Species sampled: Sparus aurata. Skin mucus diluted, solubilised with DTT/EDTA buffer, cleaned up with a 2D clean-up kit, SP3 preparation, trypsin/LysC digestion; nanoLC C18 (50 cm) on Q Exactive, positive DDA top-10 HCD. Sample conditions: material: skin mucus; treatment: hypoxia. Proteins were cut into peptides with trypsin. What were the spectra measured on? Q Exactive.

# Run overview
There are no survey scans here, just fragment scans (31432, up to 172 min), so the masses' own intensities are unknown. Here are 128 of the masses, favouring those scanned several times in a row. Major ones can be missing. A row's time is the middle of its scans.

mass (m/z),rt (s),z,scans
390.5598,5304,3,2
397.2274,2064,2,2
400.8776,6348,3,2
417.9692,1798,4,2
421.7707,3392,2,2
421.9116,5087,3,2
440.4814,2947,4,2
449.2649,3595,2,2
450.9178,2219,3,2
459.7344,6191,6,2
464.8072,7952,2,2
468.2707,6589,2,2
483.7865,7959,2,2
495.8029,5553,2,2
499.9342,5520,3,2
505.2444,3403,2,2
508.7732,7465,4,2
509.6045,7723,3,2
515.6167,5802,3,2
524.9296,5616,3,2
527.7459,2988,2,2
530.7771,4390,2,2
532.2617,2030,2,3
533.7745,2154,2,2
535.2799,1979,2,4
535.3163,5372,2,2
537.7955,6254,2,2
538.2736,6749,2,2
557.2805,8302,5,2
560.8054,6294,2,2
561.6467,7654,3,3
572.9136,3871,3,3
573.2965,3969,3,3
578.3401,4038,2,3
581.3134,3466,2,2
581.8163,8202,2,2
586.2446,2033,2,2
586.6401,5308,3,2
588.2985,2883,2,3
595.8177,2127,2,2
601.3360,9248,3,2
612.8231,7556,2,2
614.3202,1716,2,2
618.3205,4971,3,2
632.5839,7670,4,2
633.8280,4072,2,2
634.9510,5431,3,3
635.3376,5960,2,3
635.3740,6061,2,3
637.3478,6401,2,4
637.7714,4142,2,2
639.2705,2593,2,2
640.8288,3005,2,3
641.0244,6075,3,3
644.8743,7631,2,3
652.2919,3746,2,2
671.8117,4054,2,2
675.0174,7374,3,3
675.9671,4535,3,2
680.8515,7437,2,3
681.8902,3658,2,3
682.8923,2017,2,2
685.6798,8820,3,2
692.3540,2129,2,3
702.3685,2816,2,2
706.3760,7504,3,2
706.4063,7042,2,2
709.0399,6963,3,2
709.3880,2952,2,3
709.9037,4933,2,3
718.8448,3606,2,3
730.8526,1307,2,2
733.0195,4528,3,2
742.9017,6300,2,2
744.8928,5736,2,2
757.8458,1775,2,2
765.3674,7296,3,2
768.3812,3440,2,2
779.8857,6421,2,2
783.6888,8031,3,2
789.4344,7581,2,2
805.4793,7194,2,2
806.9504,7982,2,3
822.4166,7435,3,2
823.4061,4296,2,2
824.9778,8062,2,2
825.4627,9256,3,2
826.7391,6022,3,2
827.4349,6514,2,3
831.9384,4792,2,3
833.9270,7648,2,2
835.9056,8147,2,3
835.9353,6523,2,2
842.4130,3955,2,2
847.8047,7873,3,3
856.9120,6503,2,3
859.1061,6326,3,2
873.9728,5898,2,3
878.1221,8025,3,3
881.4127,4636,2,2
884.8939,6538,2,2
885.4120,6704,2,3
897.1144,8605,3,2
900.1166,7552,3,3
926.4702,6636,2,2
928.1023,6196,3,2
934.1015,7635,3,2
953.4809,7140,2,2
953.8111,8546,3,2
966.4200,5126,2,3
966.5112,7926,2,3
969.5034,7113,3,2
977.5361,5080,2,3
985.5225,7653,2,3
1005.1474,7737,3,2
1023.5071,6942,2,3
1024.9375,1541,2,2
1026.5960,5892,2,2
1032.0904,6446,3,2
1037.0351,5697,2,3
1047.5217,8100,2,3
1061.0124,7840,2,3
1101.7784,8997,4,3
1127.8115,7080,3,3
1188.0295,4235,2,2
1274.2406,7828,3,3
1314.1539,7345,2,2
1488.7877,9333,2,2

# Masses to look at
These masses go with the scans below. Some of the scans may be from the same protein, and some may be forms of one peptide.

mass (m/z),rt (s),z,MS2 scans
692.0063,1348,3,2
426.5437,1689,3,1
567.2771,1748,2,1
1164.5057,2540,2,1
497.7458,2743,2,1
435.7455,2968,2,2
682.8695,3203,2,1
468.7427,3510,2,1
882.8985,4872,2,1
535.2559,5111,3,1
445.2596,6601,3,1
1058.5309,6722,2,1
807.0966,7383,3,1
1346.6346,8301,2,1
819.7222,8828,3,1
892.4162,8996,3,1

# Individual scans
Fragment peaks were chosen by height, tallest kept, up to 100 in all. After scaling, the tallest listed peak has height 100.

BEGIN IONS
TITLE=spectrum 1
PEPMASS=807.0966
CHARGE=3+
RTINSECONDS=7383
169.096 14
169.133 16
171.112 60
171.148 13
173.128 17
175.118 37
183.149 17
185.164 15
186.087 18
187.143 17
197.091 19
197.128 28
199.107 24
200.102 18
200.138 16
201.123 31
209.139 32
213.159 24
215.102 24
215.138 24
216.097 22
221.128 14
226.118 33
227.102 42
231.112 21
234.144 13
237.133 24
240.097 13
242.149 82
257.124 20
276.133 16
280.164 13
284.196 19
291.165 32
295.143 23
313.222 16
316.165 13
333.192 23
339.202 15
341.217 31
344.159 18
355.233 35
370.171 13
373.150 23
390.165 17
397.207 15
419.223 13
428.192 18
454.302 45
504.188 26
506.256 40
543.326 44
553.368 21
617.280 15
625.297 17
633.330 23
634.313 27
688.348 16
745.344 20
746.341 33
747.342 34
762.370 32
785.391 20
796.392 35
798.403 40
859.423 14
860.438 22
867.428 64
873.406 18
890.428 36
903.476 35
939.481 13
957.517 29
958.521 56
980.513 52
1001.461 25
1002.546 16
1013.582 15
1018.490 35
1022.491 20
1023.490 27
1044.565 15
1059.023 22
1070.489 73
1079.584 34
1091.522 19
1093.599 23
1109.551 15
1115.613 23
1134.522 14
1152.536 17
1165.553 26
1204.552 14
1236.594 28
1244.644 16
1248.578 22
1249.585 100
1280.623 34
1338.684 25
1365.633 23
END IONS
Interpreted peaks:
- 234.144: y2 +SK
- 291.165: y3 +G
- 419.223: y4 +Q
- 506.256: y5 +S
- 634.313: y6 +Q
- 762.370: y7 +Q
- 890.428: y8 +Q
- 1018.490: y9 +Q
- 1165.553: y10 +F
- 1236.594: y11 +A
- 1365.633: y12 +E
- 171.112: b2 +VA
- 242.149: b3 +A
- 341.217: b4 +V
- 454.302: b5 +L
- 553.368: b6 +V
- 745.344: y7-17
- 873.406: y8-17
- 1001.461: y9-17
- 313.222: a4
- 284.196: internal AVL
- 355.233: internal AAVL
- 746.341: y7-17 iso1
First choice: VAAVLVSQATLEAFQQQQSQGSK as its M+1 isotope 0.98

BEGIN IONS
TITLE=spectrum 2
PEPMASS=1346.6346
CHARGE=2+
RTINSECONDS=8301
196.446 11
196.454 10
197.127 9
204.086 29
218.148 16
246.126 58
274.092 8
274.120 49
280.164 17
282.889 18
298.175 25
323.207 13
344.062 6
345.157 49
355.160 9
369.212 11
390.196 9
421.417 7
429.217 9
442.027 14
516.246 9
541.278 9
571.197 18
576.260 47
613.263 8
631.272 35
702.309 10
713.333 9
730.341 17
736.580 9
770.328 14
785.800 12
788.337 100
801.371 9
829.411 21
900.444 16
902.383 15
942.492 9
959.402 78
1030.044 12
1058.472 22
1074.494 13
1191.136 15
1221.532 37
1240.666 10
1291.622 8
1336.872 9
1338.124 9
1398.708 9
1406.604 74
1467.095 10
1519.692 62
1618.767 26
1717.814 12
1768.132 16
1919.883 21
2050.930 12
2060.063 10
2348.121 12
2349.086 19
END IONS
Interpreted peaks:
- 218.148: y2 +AK
- 390.196: y4 +GD
- 576.260: y6 +GE
- 788.337: y8 +PD
- 902.383: y9 +N
- 959.402: y10 +G
- 1058.472: y11 +V
- 1221.532: y12 +Y
- 1406.604: y14 +GQ
- 1519.692: y15 +L
- 1618.767: y16 +V
- 1717.814: y17 +V
- 1919.883: y19 +SD
- 2050.930: y20 +M
- 274.120: b2 +C(+57.02)I
- 345.157: b3 +A
- 541.278: b5 +PV
- 1074.494: b10
- 770.328: y8-18
- 801.371: y16-17^2
- 246.126: a2
- 1338.124: p-17^2
- 197.127: internal PV
- 280.164: internal PVT-18
- 298.175: internal PVT
- 369.212: internal APVT
- 429.217: internal PVTM
- 516.246: internal PVTMS
- 571.197: internal PDGEGD
- 631.272: internal PVTMSD
First choice: C(+57.02)IAPVTMSDVVLGQYVGNPDGEGDAK 0.99

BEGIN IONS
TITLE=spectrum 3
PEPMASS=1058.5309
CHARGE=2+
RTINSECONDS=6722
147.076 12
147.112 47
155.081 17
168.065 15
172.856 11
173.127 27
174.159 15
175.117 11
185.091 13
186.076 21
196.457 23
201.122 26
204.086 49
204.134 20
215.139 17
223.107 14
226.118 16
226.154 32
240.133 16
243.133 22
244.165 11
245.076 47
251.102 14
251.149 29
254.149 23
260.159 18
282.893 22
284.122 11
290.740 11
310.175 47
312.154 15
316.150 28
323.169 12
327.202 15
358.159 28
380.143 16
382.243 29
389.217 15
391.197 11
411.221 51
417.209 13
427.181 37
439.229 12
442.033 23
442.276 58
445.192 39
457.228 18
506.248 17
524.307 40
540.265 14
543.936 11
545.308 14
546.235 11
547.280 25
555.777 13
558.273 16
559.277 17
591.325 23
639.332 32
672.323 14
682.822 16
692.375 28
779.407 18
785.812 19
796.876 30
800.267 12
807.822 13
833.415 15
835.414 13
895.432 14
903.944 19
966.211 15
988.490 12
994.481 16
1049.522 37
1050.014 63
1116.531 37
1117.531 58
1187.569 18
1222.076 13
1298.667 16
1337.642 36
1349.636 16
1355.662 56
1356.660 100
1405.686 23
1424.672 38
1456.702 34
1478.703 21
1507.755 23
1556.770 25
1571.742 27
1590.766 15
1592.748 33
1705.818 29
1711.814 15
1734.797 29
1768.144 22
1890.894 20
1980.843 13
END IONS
Interpreted peaks:
- 147.112: y1 +K
- 310.175: y2 +Y
- 411.221: y3 +T
- 524.307: y4 +L
- 639.332: y5 +D
- 1337.642: y11
- 1424.672: y12 +S
- 1571.742: y13 +F
- 1734.797: y14 +Y
- 1890.894: y16 +GV
- 994.481: y17^2 +P
- 226.154: b2 +KP
- 382.243: b4 +GV
- 545.308: b5 +Y
- 692.375: b6 +F
- 779.407: b7 +S
- 682.822: b12^2
- 1592.748: b14 +LD
- 796.876: b14^2
- 1705.818: b15 +L
- 903.944: b16^2 +T
- 1116.531: b10-18
- 895.432: b16-17^2
- 1049.522: p-18^2
- 1050.014: p-17^2
- 254.149: internal PGV
- 358.159: internal ELD
- 417.209: internal PGVY
First choice: KPGVYFSPEETELDLTYK 0.99

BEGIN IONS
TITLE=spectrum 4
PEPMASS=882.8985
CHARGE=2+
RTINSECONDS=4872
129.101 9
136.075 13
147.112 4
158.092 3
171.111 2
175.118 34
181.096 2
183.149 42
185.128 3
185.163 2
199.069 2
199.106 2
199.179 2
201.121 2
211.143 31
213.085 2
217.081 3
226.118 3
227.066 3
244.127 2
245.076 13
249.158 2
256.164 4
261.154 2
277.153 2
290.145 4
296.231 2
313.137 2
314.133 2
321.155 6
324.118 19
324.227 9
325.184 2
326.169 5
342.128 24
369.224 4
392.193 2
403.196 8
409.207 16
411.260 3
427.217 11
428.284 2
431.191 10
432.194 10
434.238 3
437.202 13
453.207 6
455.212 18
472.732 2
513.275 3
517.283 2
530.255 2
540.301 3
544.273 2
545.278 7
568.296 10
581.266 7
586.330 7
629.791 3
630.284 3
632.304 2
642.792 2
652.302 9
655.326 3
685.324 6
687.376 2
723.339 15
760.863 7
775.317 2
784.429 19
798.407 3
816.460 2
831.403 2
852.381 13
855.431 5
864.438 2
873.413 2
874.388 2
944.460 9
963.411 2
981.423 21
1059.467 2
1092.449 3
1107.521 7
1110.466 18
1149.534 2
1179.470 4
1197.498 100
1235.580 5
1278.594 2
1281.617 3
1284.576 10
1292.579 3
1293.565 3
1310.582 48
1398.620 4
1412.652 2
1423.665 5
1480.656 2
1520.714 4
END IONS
Interpreted peaks:
- 175.118: y1 +R
- 290.145: y2 +D
- 453.207: y3 +Y
- 581.266: y4 +Q
- 652.302: y5 +A
- 723.339: y6 +A
- 852.381: y7 +E
- 981.423: y8 +E
- 1110.466: y9 +E
- 1197.498: y10 +S
- 1310.582: y11 +I
- 1423.665: y12 +I
- 1520.714: y13 +P
- 760.863: y13^2
- 245.076: b2 +ED
- 342.128: b3 +P
- 455.212: b4 +I
- 568.296: b5 +I
- 655.326: b6 +S
- 158.092: y1-17
- 963.411: y8-18
- 1092.449: y9-18
- 1292.579: y11-18
- 1293.565: y11-17
- 227.066: b2-18
- 324.118: b3-18
- 437.202: b4-18
- 217.081: a2
- 314.133: a3
- 427.217: a4
- 540.301: a5
- 874.388: p-17^2
- 183.149: internal PI-28
- 201.121: internal IS
- 211.143: internal PI
- 213.085: internal DP
- 324.227: internal PII
- 326.169: internal DPI
- 411.260: internal PIIS
- 136.075: immonium Y
First choice: EDPIISEEEAAQYDR 0.99

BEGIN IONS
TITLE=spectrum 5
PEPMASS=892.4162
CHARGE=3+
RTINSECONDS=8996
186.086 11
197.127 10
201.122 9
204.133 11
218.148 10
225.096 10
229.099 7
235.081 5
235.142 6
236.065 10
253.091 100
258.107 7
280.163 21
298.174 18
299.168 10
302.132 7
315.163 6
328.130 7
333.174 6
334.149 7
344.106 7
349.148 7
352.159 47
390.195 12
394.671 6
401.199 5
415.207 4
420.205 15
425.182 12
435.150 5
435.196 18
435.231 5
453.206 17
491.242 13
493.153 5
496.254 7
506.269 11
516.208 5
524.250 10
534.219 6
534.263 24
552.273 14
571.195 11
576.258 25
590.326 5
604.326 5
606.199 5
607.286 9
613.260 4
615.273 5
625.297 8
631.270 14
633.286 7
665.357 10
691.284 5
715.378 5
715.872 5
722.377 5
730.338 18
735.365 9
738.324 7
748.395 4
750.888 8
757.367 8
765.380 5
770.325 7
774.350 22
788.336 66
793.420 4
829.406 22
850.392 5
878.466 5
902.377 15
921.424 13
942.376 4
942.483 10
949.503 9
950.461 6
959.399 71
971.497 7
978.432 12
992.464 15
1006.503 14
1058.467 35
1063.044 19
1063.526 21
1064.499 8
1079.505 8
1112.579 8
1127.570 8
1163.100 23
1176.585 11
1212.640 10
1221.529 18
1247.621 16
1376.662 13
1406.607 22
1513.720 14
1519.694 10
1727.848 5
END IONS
Against scan 2, this peptide measures about 17.03 Da lighter. Shared peaks include that scan's y6, y8, y9, y10, y11, y12, y14 and y15. Shifted by that mass: that scan's b3 to 328.130, b5 to 524.250.
Interpreted peaks:
- 218.148: y2 +AK
- 333.174: y3 +D
- 390.195: y4 +G
- 576.258: y6 +GE
- 691.284: y7 +D
- 788.336: y8 +P
- 394.671: y8^2
- 902.377: y9 +N
- 959.399: y10 +G
- 1058.467: y11 +V
- 1221.529: y12 +Y
- 1406.607: y14 +GQ
- 1519.694: y15 +L
- 328.130: b3 +C(+39.99)IA
- 425.182: b4 +P
- 524.250: b5 +V
- 625.297: b6 +T
- 201.122: y2-17
- 315.163: y3-18
- 770.325: y8-18
- 942.376: y10-17
- 607.286: b6-18
- 738.324: b7-18
- 229.099: a2
- 496.254: a5
- 280.163: internal PVT-18
- 298.174: internal PVT
- 299.168: internal LGQ
- 302.132: internal SDV
- 349.148: internal GQY
- 401.199: internal SDVV
- 435.150: internal TMSD
- 571.195: internal PDGEGD
- 631.270: internal PVTMSD
First choice: C(+39.99)IAPVTMSDVVLGQYVGNPDGEGDAK 0.70

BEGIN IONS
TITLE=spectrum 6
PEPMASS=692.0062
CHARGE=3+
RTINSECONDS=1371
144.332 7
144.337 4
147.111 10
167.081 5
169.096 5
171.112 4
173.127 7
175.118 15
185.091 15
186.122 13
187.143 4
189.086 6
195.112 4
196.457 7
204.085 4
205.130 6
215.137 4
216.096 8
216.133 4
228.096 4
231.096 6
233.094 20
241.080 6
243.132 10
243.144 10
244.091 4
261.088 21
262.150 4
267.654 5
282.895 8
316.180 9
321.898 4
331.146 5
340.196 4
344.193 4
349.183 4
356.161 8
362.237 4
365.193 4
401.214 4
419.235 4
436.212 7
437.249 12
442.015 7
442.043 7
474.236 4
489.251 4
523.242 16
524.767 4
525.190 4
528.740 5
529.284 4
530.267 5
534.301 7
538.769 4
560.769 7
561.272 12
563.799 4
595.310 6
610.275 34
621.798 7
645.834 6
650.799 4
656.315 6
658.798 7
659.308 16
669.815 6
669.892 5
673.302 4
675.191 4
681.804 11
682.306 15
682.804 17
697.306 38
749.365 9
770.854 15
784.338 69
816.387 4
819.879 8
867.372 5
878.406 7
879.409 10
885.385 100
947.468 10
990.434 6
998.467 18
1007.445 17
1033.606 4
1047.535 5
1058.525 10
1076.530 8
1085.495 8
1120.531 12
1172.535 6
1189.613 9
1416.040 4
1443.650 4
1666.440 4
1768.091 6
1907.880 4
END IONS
Interpreted peaks:
- 175.118: y1 +R
- 262.150: y2 +S
- 349.183: y3 +S
- 436.212: y4 +S
- 523.242: y5 +S
- 610.275: y6 +S
- 697.306: y7 +S
- 784.338: y8 +S
- 885.385: y9 +T
- 998.467: y10 +I
- 1085.495: y11 +S
- 1172.535: y12 +S
- 1443.650: y15 +PSS
- 770.854: y16^2 +P
- 243.144: b3 +GGK
- 340.196: b4 +P
- 437.249: b5 +P
- 534.301: b6 +P
- 267.654: b6^2
- 316.180: b7^2 +P
- 1076.530: b12
- 538.769: b12^2
- 1189.613: b13 +I
- 595.310: b13^2
- 645.834: b14^2 +T
- 867.372: y9-18
- 419.235: b5-18
- 1058.525: b12-18
- 167.081: internal PS-18
- 185.091: internal PS
- 186.122: internal GK
- 187.143: internal IT-28
- 189.086: internal TS
- 195.112: internal PP
- 215.137: internal IT
First choice: GGKPPPPPSSSSITSSSSSSSR 0.99

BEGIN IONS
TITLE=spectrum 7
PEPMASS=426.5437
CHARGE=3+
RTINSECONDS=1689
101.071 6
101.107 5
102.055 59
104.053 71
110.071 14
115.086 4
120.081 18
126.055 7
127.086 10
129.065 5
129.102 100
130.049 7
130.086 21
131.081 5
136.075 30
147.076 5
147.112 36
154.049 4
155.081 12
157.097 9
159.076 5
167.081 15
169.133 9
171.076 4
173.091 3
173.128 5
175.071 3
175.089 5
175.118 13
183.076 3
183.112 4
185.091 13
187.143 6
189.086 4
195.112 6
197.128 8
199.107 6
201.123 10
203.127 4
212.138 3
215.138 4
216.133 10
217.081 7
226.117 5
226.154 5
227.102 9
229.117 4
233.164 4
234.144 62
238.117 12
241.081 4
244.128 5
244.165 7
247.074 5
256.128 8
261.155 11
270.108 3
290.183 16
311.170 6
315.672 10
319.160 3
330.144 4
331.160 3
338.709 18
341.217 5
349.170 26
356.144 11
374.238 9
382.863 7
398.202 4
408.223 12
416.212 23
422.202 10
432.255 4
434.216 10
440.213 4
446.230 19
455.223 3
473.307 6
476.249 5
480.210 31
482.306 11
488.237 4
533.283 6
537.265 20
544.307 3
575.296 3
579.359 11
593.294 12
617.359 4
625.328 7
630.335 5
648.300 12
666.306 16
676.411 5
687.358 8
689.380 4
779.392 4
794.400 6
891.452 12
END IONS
Interpreted peaks:
- 147.112: y1 +K
- 319.160: y3 +GD
- 416.212: y4 +P
- 544.307: y5 +K
- 794.400: y7 +SY
- 891.452: y8 +P
- 446.230: y8^2
- 382.863: y11^3 +PSA
- 129.102: y1-18
- 130.086: y1-17
- 244.128: y2-18
- 398.202: y4-18
- 238.117: internal PSA-18
- 256.128: internal PSA
- 270.108: internal PGD
- 440.213: internal PSAPS
- 476.249: internal PSYK
- 101.107: immonium K
- 104.053: immonium M
- 136.075: immonium Y
First choice: MPSAPSYKPGDK 0.95

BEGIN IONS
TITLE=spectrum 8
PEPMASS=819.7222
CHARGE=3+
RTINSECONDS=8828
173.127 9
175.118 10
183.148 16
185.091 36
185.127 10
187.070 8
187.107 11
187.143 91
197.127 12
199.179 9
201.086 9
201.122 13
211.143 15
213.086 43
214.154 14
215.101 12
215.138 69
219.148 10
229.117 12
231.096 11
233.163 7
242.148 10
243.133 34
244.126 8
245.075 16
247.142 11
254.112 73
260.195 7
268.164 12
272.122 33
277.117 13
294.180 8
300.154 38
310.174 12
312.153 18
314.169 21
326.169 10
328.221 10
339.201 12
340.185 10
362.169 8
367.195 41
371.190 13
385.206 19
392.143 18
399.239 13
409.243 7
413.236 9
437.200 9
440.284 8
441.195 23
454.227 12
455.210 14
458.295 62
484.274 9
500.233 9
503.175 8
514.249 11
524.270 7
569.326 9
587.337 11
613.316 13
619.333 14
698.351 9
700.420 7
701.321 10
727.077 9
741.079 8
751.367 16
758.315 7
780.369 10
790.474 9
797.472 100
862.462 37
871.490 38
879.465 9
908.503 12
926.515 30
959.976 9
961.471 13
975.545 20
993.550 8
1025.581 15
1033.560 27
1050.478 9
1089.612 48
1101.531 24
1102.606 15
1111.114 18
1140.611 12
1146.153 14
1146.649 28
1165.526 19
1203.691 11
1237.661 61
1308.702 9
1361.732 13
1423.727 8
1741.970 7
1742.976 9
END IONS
Interpreted peaks:
- 260.195: y2 +LK
- 458.295: y4 +PT
- 587.337: y5 +E
- 700.420: y6 +L
- 797.472: y7 +P
- 399.239: y7^2
- 926.515: y8 +E
- 1025.581: y9 +V
- 1140.611: y10 +D
- 1237.661: y11 +P
- 619.333: y11^2
- 1308.702: y12 +A
- 1423.727: y13 +D
- 185.091: b2 +(+42.01)-AA
- 272.122: b3 +S
- 385.206: b4 +L
- 514.249: b5 +E
- 758.315: b7 +DE
- 440.284: y4-18
- 569.326: y5-18
- 908.503: y8-18
- 254.112: b3-18
- 367.195: b4-18
- 244.126: a3
- 312.153: internal PDV
- 326.169: internal VEP
- 340.185: internal EPL
- 392.143: internal DEF
- 441.195: internal PDVE
First choice: (+42.01)-AASLEDEFEDAPDVEPLEPTLK 0.99
Another precursor seems to contribute: QLTEMLPGILSQLGADSLSSLRK/3 at m/z 819.79, with b2 242.148, y7 790.474, y10 1033.560, y13 1361.732, y17 1741.970

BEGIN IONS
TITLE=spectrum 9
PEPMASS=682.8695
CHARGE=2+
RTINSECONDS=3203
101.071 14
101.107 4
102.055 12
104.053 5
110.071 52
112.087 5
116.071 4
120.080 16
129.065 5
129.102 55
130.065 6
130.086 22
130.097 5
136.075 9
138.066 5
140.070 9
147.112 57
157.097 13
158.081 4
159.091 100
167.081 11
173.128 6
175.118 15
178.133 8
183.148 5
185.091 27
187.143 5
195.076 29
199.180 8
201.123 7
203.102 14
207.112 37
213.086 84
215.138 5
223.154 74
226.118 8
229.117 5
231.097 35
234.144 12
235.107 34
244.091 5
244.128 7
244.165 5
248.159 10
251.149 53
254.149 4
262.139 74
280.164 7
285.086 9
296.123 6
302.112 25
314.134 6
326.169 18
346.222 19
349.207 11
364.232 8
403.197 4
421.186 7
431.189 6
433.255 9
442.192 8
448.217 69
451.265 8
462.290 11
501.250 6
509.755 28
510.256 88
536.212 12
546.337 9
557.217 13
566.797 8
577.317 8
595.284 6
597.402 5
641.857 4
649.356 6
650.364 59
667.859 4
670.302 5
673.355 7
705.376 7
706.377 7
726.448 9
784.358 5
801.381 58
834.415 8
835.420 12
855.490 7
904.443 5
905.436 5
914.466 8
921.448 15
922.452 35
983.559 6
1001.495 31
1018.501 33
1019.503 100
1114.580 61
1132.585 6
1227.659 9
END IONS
Interpreted peaks:
- 175.118: y1 +R
- 801.381: y8
- 914.466: y9 +L
- 1001.495: y10 +S
- 501.250: y10^2
- 1114.580: y11 +L
- 1227.659: y12 +I
- 251.149: b2 +HI
- 364.232: b3 +L
- 451.265: b4 +S
- 784.358: y8-17
- 346.222: b3-18
- 433.255: b4-18
- 546.337: b5-18
- 223.154: a2
- 442.192: internal PGGTE
- 102.055: immonium E
- 110.071: immonium H
- 112.087: immonium R-17
First choice: HILSLPGGTEANR 0.99
Another precursor seems to contribute: ETLPSEQDLTTK/2 at m/z 681.34, with y1 147.112, b2 231.097, y2 248.159, y3 349.207, y4 462.290, y5 577.317, y6 705.376, y7 834.415, y8 921.448, y9 1018.501

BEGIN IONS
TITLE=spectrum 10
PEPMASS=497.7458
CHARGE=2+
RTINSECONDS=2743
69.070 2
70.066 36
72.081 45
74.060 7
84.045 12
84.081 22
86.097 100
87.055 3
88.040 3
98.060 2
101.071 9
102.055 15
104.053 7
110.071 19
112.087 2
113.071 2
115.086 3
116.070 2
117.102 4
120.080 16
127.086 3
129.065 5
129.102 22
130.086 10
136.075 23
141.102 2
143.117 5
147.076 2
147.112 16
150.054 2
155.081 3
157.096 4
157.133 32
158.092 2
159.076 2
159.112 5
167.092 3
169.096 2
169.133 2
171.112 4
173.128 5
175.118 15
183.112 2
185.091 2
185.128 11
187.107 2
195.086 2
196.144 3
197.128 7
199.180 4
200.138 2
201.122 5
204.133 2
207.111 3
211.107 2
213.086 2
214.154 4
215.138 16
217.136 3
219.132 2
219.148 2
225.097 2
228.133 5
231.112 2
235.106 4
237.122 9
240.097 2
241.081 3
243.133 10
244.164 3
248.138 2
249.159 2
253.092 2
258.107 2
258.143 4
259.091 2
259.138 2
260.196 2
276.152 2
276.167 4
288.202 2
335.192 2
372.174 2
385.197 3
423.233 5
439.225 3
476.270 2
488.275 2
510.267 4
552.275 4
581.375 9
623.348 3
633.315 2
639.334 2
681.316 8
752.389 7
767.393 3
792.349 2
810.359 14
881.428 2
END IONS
Interpreted peaks:
- 175.118: y1 +R
- 276.167: y2 +T
- 423.233: y3 +F
- 552.275: y4 +E
- 681.316: y5 +E
- 810.359: y6 +E
- 185.128: b2 +AL
- 158.092: y1-17
- 259.138: y2-17
- 792.349: y6-18
- 157.133: a2
- 74.060: immonium T
- 84.045: immonium E-18
- 86.097: immonium L/I
- 102.055: immonium E
- 112.087: immonium R-17
- 120.080: immonium F
First choice: ALEEEFTR 0.99
Another precursor seems to contribute: LEELAYTR/2 at m/z 497.76, with b2 243.133, b3 372.174, y3 439.225, y4 510.267, y5 623.348, y6 752.389, y7 881.428

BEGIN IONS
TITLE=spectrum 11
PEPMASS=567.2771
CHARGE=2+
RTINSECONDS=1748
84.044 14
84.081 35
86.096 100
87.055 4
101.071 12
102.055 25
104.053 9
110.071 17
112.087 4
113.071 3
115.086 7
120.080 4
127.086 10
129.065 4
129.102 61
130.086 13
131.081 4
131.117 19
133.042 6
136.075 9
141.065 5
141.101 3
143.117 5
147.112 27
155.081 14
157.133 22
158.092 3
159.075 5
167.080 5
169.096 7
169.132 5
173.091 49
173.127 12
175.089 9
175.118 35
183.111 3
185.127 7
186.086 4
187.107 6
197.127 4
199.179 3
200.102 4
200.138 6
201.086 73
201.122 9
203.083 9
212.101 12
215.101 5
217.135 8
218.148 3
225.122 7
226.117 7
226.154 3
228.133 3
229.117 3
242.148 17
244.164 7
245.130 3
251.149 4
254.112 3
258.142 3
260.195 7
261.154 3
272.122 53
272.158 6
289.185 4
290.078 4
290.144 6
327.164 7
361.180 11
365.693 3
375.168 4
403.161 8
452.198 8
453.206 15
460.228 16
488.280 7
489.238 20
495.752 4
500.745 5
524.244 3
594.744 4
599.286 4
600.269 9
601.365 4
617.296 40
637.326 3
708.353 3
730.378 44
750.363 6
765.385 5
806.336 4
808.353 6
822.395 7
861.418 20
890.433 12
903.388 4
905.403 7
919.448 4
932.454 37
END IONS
Interpreted peaks:
- 175.118: y1 +R
- 290.144: y2 +D
- 361.180: y3 +A
- 489.238: y4 +Q
- 617.296: y5 +Q
- 730.378: y6 +L
- 365.693: y6^2
- 861.418: y7 +M
- 932.454: y8 +A
- 201.086: b2 +AE
- 272.122: b3 +A
- 403.161: b4 +M
- 158.092: y1-17
- 599.286: y5-18
- 600.269: y5-17
- 254.112: b3-18
- 173.091: a2
- 375.168: a4
- 175.089: internal AM-28
- 200.102: internal QA
- 203.083: internal AM
- 217.135: internal ML-28
- 242.148: internal LQ
- 245.130: internal ML
- 84.044: immonium E-18
- 86.096: immonium L/I
- 101.071: immonium Q
- 102.055: immonium E
- 104.053: immonium M
- 112.087: immonium R-17
First choice: AEAMLQQADR as its M+1 isotope 0.90

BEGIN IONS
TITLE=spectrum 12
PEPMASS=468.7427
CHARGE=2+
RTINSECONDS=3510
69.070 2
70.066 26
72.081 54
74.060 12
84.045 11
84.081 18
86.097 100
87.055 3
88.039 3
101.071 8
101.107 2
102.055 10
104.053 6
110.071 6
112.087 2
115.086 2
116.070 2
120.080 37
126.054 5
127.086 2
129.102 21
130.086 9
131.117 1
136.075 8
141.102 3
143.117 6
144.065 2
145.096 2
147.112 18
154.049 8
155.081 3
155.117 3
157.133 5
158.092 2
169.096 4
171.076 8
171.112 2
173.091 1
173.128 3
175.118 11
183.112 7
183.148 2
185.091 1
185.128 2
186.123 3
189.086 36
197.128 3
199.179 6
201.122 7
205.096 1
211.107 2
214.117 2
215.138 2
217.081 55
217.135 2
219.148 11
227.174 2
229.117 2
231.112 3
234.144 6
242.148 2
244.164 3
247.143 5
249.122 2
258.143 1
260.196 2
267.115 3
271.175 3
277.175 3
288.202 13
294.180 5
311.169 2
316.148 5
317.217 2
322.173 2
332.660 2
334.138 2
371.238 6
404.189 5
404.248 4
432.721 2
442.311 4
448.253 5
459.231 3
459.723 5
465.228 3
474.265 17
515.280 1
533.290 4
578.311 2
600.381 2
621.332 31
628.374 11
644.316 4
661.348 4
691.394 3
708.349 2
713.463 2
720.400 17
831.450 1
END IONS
Interpreted peaks:
- 175.118: y1 +R
- 288.202: y2 +L
- 474.265: y4 +GE
- 621.332: y5 +F
- 311.169: y5^2
- 720.400: y6 +V
- 217.081: b2 +SE
- 316.148: b3 +V
- 158.092: y1-17
- 271.175: y2-17
- 189.086: a2
- 201.122: internal EV-28
- 205.096: internal FG
- 211.107: internal EV-18
- 219.148: internal VF-28
- 229.117: internal EV
- 247.143: internal VF
- 334.138: internal FGE
- 72.081: immonium V
- 84.045: immonium E-18
- 86.097: immonium L/I
- 102.055: immonium E
- 112.087: immonium R-17
- 120.080: immonium F
First choice: SEVFGELR 0.99

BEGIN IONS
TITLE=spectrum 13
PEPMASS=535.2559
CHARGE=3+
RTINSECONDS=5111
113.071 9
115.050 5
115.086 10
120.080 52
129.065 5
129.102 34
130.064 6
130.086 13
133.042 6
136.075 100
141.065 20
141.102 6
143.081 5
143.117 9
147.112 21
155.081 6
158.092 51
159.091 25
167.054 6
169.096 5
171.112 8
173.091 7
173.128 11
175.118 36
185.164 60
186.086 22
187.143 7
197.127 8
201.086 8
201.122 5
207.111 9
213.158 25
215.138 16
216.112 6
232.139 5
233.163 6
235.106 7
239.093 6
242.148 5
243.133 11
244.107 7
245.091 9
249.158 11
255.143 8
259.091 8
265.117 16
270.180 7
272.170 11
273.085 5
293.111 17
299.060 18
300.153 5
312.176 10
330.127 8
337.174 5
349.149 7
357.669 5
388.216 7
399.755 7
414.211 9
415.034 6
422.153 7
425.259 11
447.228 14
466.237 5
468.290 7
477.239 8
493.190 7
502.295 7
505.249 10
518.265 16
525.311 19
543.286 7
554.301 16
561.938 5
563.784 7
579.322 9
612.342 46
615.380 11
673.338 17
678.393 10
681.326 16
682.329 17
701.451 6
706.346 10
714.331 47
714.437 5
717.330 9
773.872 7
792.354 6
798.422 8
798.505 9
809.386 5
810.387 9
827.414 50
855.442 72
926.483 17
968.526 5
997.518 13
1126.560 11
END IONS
Interpreted peaks:
- 175.118: y1 +R
- 312.176: y2 +H
- 425.259: y3 +I
- 554.301: y4 +E
- 714.331: y5 +C(+57.02)
- 357.669: y5^2
- 827.414: y6 +L
- 414.211: y6^2
- 926.483: y7 +V
- 997.518: y8 +A
- 1126.560: y9 +E
- 563.784: y9^2
- 186.086: b2 +NA
- 349.149: b3 +Y
- 810.387: y6-17
- 158.092: a2
- 300.153: internal EAV
- 330.127: internal EEA
- 422.153: internal YEE
- 493.190: internal AYEE
- 133.042: immonium C(cam)
- 136.075: immonium Y
First choice: NAYEEAVLC(+57.02)EIHR 0.99
Another precursor seems to contribute: TLHNLVIQYASQGR/3 at m/z 533.96, with b2 215.138, y2 232.139, y4 447.228, b4 466.237, y5 518.265, b5 579.322, b6 678.393, y6 681.326, y7 809.386

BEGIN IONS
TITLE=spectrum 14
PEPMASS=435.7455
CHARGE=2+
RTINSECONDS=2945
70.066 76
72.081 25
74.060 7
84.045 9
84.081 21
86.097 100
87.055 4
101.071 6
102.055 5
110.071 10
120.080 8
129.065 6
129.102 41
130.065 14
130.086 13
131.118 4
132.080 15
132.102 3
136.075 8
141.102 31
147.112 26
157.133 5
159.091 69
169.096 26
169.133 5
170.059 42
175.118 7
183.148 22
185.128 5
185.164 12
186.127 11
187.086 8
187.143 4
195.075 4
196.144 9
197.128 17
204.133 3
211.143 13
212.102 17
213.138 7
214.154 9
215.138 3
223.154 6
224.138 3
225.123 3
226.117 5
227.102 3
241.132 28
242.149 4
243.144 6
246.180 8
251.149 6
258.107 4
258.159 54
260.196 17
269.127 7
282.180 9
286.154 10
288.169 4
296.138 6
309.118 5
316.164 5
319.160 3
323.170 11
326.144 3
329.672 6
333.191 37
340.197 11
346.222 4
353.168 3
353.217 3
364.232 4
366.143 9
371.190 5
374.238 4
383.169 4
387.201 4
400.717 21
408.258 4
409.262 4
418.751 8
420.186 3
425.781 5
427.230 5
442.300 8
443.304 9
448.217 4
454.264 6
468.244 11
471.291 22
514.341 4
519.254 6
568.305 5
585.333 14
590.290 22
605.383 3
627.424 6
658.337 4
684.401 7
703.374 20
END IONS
Interpreted peaks:
- 132.102: y1 +L
- 260.196: y2 +K
- 374.238: y3 +N
- 471.291: y4 +P
- 585.333: y5 +N
- 684.401: y6 +V
- 286.154: b2 +WV
- 454.264: y4-17
- 568.305: y5-17
- 383.169: b3-17
- 258.159: a2
- 427.230: p-17^2
- 326.144: internal NPN
- 340.197: internal PNK
- 70.066: immonium P
- 72.081: immonium V
- 84.081: immonium K-17
- 86.097: immonium L/I
- 87.055: immonium N
- 159.091: immonium W
First choice: WVNPNKL 0.99

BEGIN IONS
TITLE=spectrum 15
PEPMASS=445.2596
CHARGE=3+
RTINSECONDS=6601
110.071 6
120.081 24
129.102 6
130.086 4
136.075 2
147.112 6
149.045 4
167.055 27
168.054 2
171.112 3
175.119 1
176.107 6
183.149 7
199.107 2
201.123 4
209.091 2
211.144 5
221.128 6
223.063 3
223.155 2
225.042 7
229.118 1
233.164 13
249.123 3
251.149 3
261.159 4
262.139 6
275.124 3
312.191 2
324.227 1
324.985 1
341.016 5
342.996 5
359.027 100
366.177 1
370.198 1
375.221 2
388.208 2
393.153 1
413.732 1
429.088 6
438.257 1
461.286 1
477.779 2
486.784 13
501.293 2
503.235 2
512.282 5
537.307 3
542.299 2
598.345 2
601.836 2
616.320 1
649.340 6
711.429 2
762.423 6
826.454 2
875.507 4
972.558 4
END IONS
Interpreted peaks:
- 147.112: y1 +K
- 262.139: y2 +D
- 375.221: y3 +I
- 512.282: y4 +H
- 649.340: y5 +H
- 762.423: y6 +L
- 875.507: y7 +L
- 438.257: y7^2
- 972.558: y8 +P
- 486.784: y8^2
- 537.307: y9^2 +T
- 261.159: b2 +IF
- 129.102: y1-18
- 130.086: y1-17
- 477.779: y8-18^2
- 601.836: y10-18^2
- 233.164: a2
- 312.191: internal TPL
- 324.227: internal PLL
- 366.177: internal HID
- 388.208: internal LHH
- 461.286: internal PLLH
- 501.293: internal LLHH
- 503.235: internal HHID
- 598.345: internal PLLHH
- 711.429: internal PLLHHI
- 110.071: immonium H
- 120.081: immonium F
First choice: IFTPLLHHIDK 0.99

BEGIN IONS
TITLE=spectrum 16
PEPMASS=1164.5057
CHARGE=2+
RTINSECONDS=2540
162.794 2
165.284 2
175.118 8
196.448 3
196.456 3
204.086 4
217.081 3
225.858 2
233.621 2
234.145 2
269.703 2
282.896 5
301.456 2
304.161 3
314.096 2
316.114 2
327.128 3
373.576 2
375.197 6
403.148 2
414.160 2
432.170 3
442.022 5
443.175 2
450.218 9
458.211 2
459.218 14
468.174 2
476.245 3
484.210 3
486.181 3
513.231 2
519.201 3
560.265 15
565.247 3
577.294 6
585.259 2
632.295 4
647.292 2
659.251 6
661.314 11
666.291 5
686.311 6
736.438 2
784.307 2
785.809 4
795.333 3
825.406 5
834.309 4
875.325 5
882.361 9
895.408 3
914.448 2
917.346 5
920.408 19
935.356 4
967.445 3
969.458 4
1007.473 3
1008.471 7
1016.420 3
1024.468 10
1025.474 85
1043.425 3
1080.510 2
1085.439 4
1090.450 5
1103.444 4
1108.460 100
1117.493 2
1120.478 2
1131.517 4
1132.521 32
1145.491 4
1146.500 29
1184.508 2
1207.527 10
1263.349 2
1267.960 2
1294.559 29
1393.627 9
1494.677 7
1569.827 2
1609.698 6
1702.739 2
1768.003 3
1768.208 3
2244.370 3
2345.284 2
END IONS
Interpreted peaks:
- 234.145: y2 +SK
- 450.218: y4 +SE
- 565.247: y5 +D
- 666.291: y6 +T
- 795.333: y7 +E
- 882.361: y8 +S
- 1108.460: y10 +PE
- 1207.527: y11 +V
- 1294.559: y12 +S
- 1393.627: y13 +V
- 1494.677: y14 +T
- 1609.698: y15 +D
- 316.114: b3 +ADE
- 403.148: b4 +S
- 834.309: b8
- 935.356: b9 +T
- 1090.450: y10-18
- 486.181: b5-18
- 917.346: b9-18
- 1016.420: b10-18
- 1103.444: b11-18
- 432.170: internal TSQD
- 443.175: internal PESE
- 659.251: internal PESETD
First choice: ADESTSQDTVSVPESETDSESK 0.90

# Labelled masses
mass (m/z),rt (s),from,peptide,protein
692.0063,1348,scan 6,GGKPPPPPSSSSITSSSSSSSR,WIPF2
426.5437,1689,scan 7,MPSAPSYKPGDK,TKT
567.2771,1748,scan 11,AEAMLQQADR as its M+1 isotope,PLS3
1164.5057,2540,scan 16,ADESTSQDTVSVPESETDSESK,SLK
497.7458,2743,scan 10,ALEEEFTR,SLK
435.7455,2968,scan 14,WVNPNKL,G6PD
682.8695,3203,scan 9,HILSLPGGTEANR,G6PD
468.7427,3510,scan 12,SEVFGELR,G6PD
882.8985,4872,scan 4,EDPIISEEEAAQYDR,SAE1
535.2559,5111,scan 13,NAYEEAVLC(+57.02)EIHR,ADA
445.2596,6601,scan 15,IFTPLLHHIDK,G6PD
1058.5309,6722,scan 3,KPGVYFSPEETELDLTYK,G6PD
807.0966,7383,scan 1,VAAVLVSQATLEAFQQQQSQGSK as its M+1 isotope,AKAP9
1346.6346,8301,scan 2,C(+57.02)IAPVTMSDVVLGQYVGNPDGEGDAK,G6PD
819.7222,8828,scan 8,(+42.01)-AASLEDEFEDAPDVEPLEPTLK,GET3
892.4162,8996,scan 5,C(+39.99)IAPVTMSDVVLGQYVGNPDGEGDAK (uncertain),"G6PD, if the peptide is right"

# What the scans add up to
- Scans 2, 3, 9, 12, 14 and 15: 6 peptides of Glucose-6-phosphate 1-dehydrogenase (G6PD, A0A671W2T6). These scans cover residues 35-42, 149-161, 321-346, 435-452, 491-501 and 536-542 of its 542 residues. Scan 5 may belong here too.
- Scans 10 and 16: 2 peptides of non-specific serine/threonine protein kinase (SLK, A0A671WEK7). These scans cover residues 676-697 and 1157-1164 of its 1204 residues.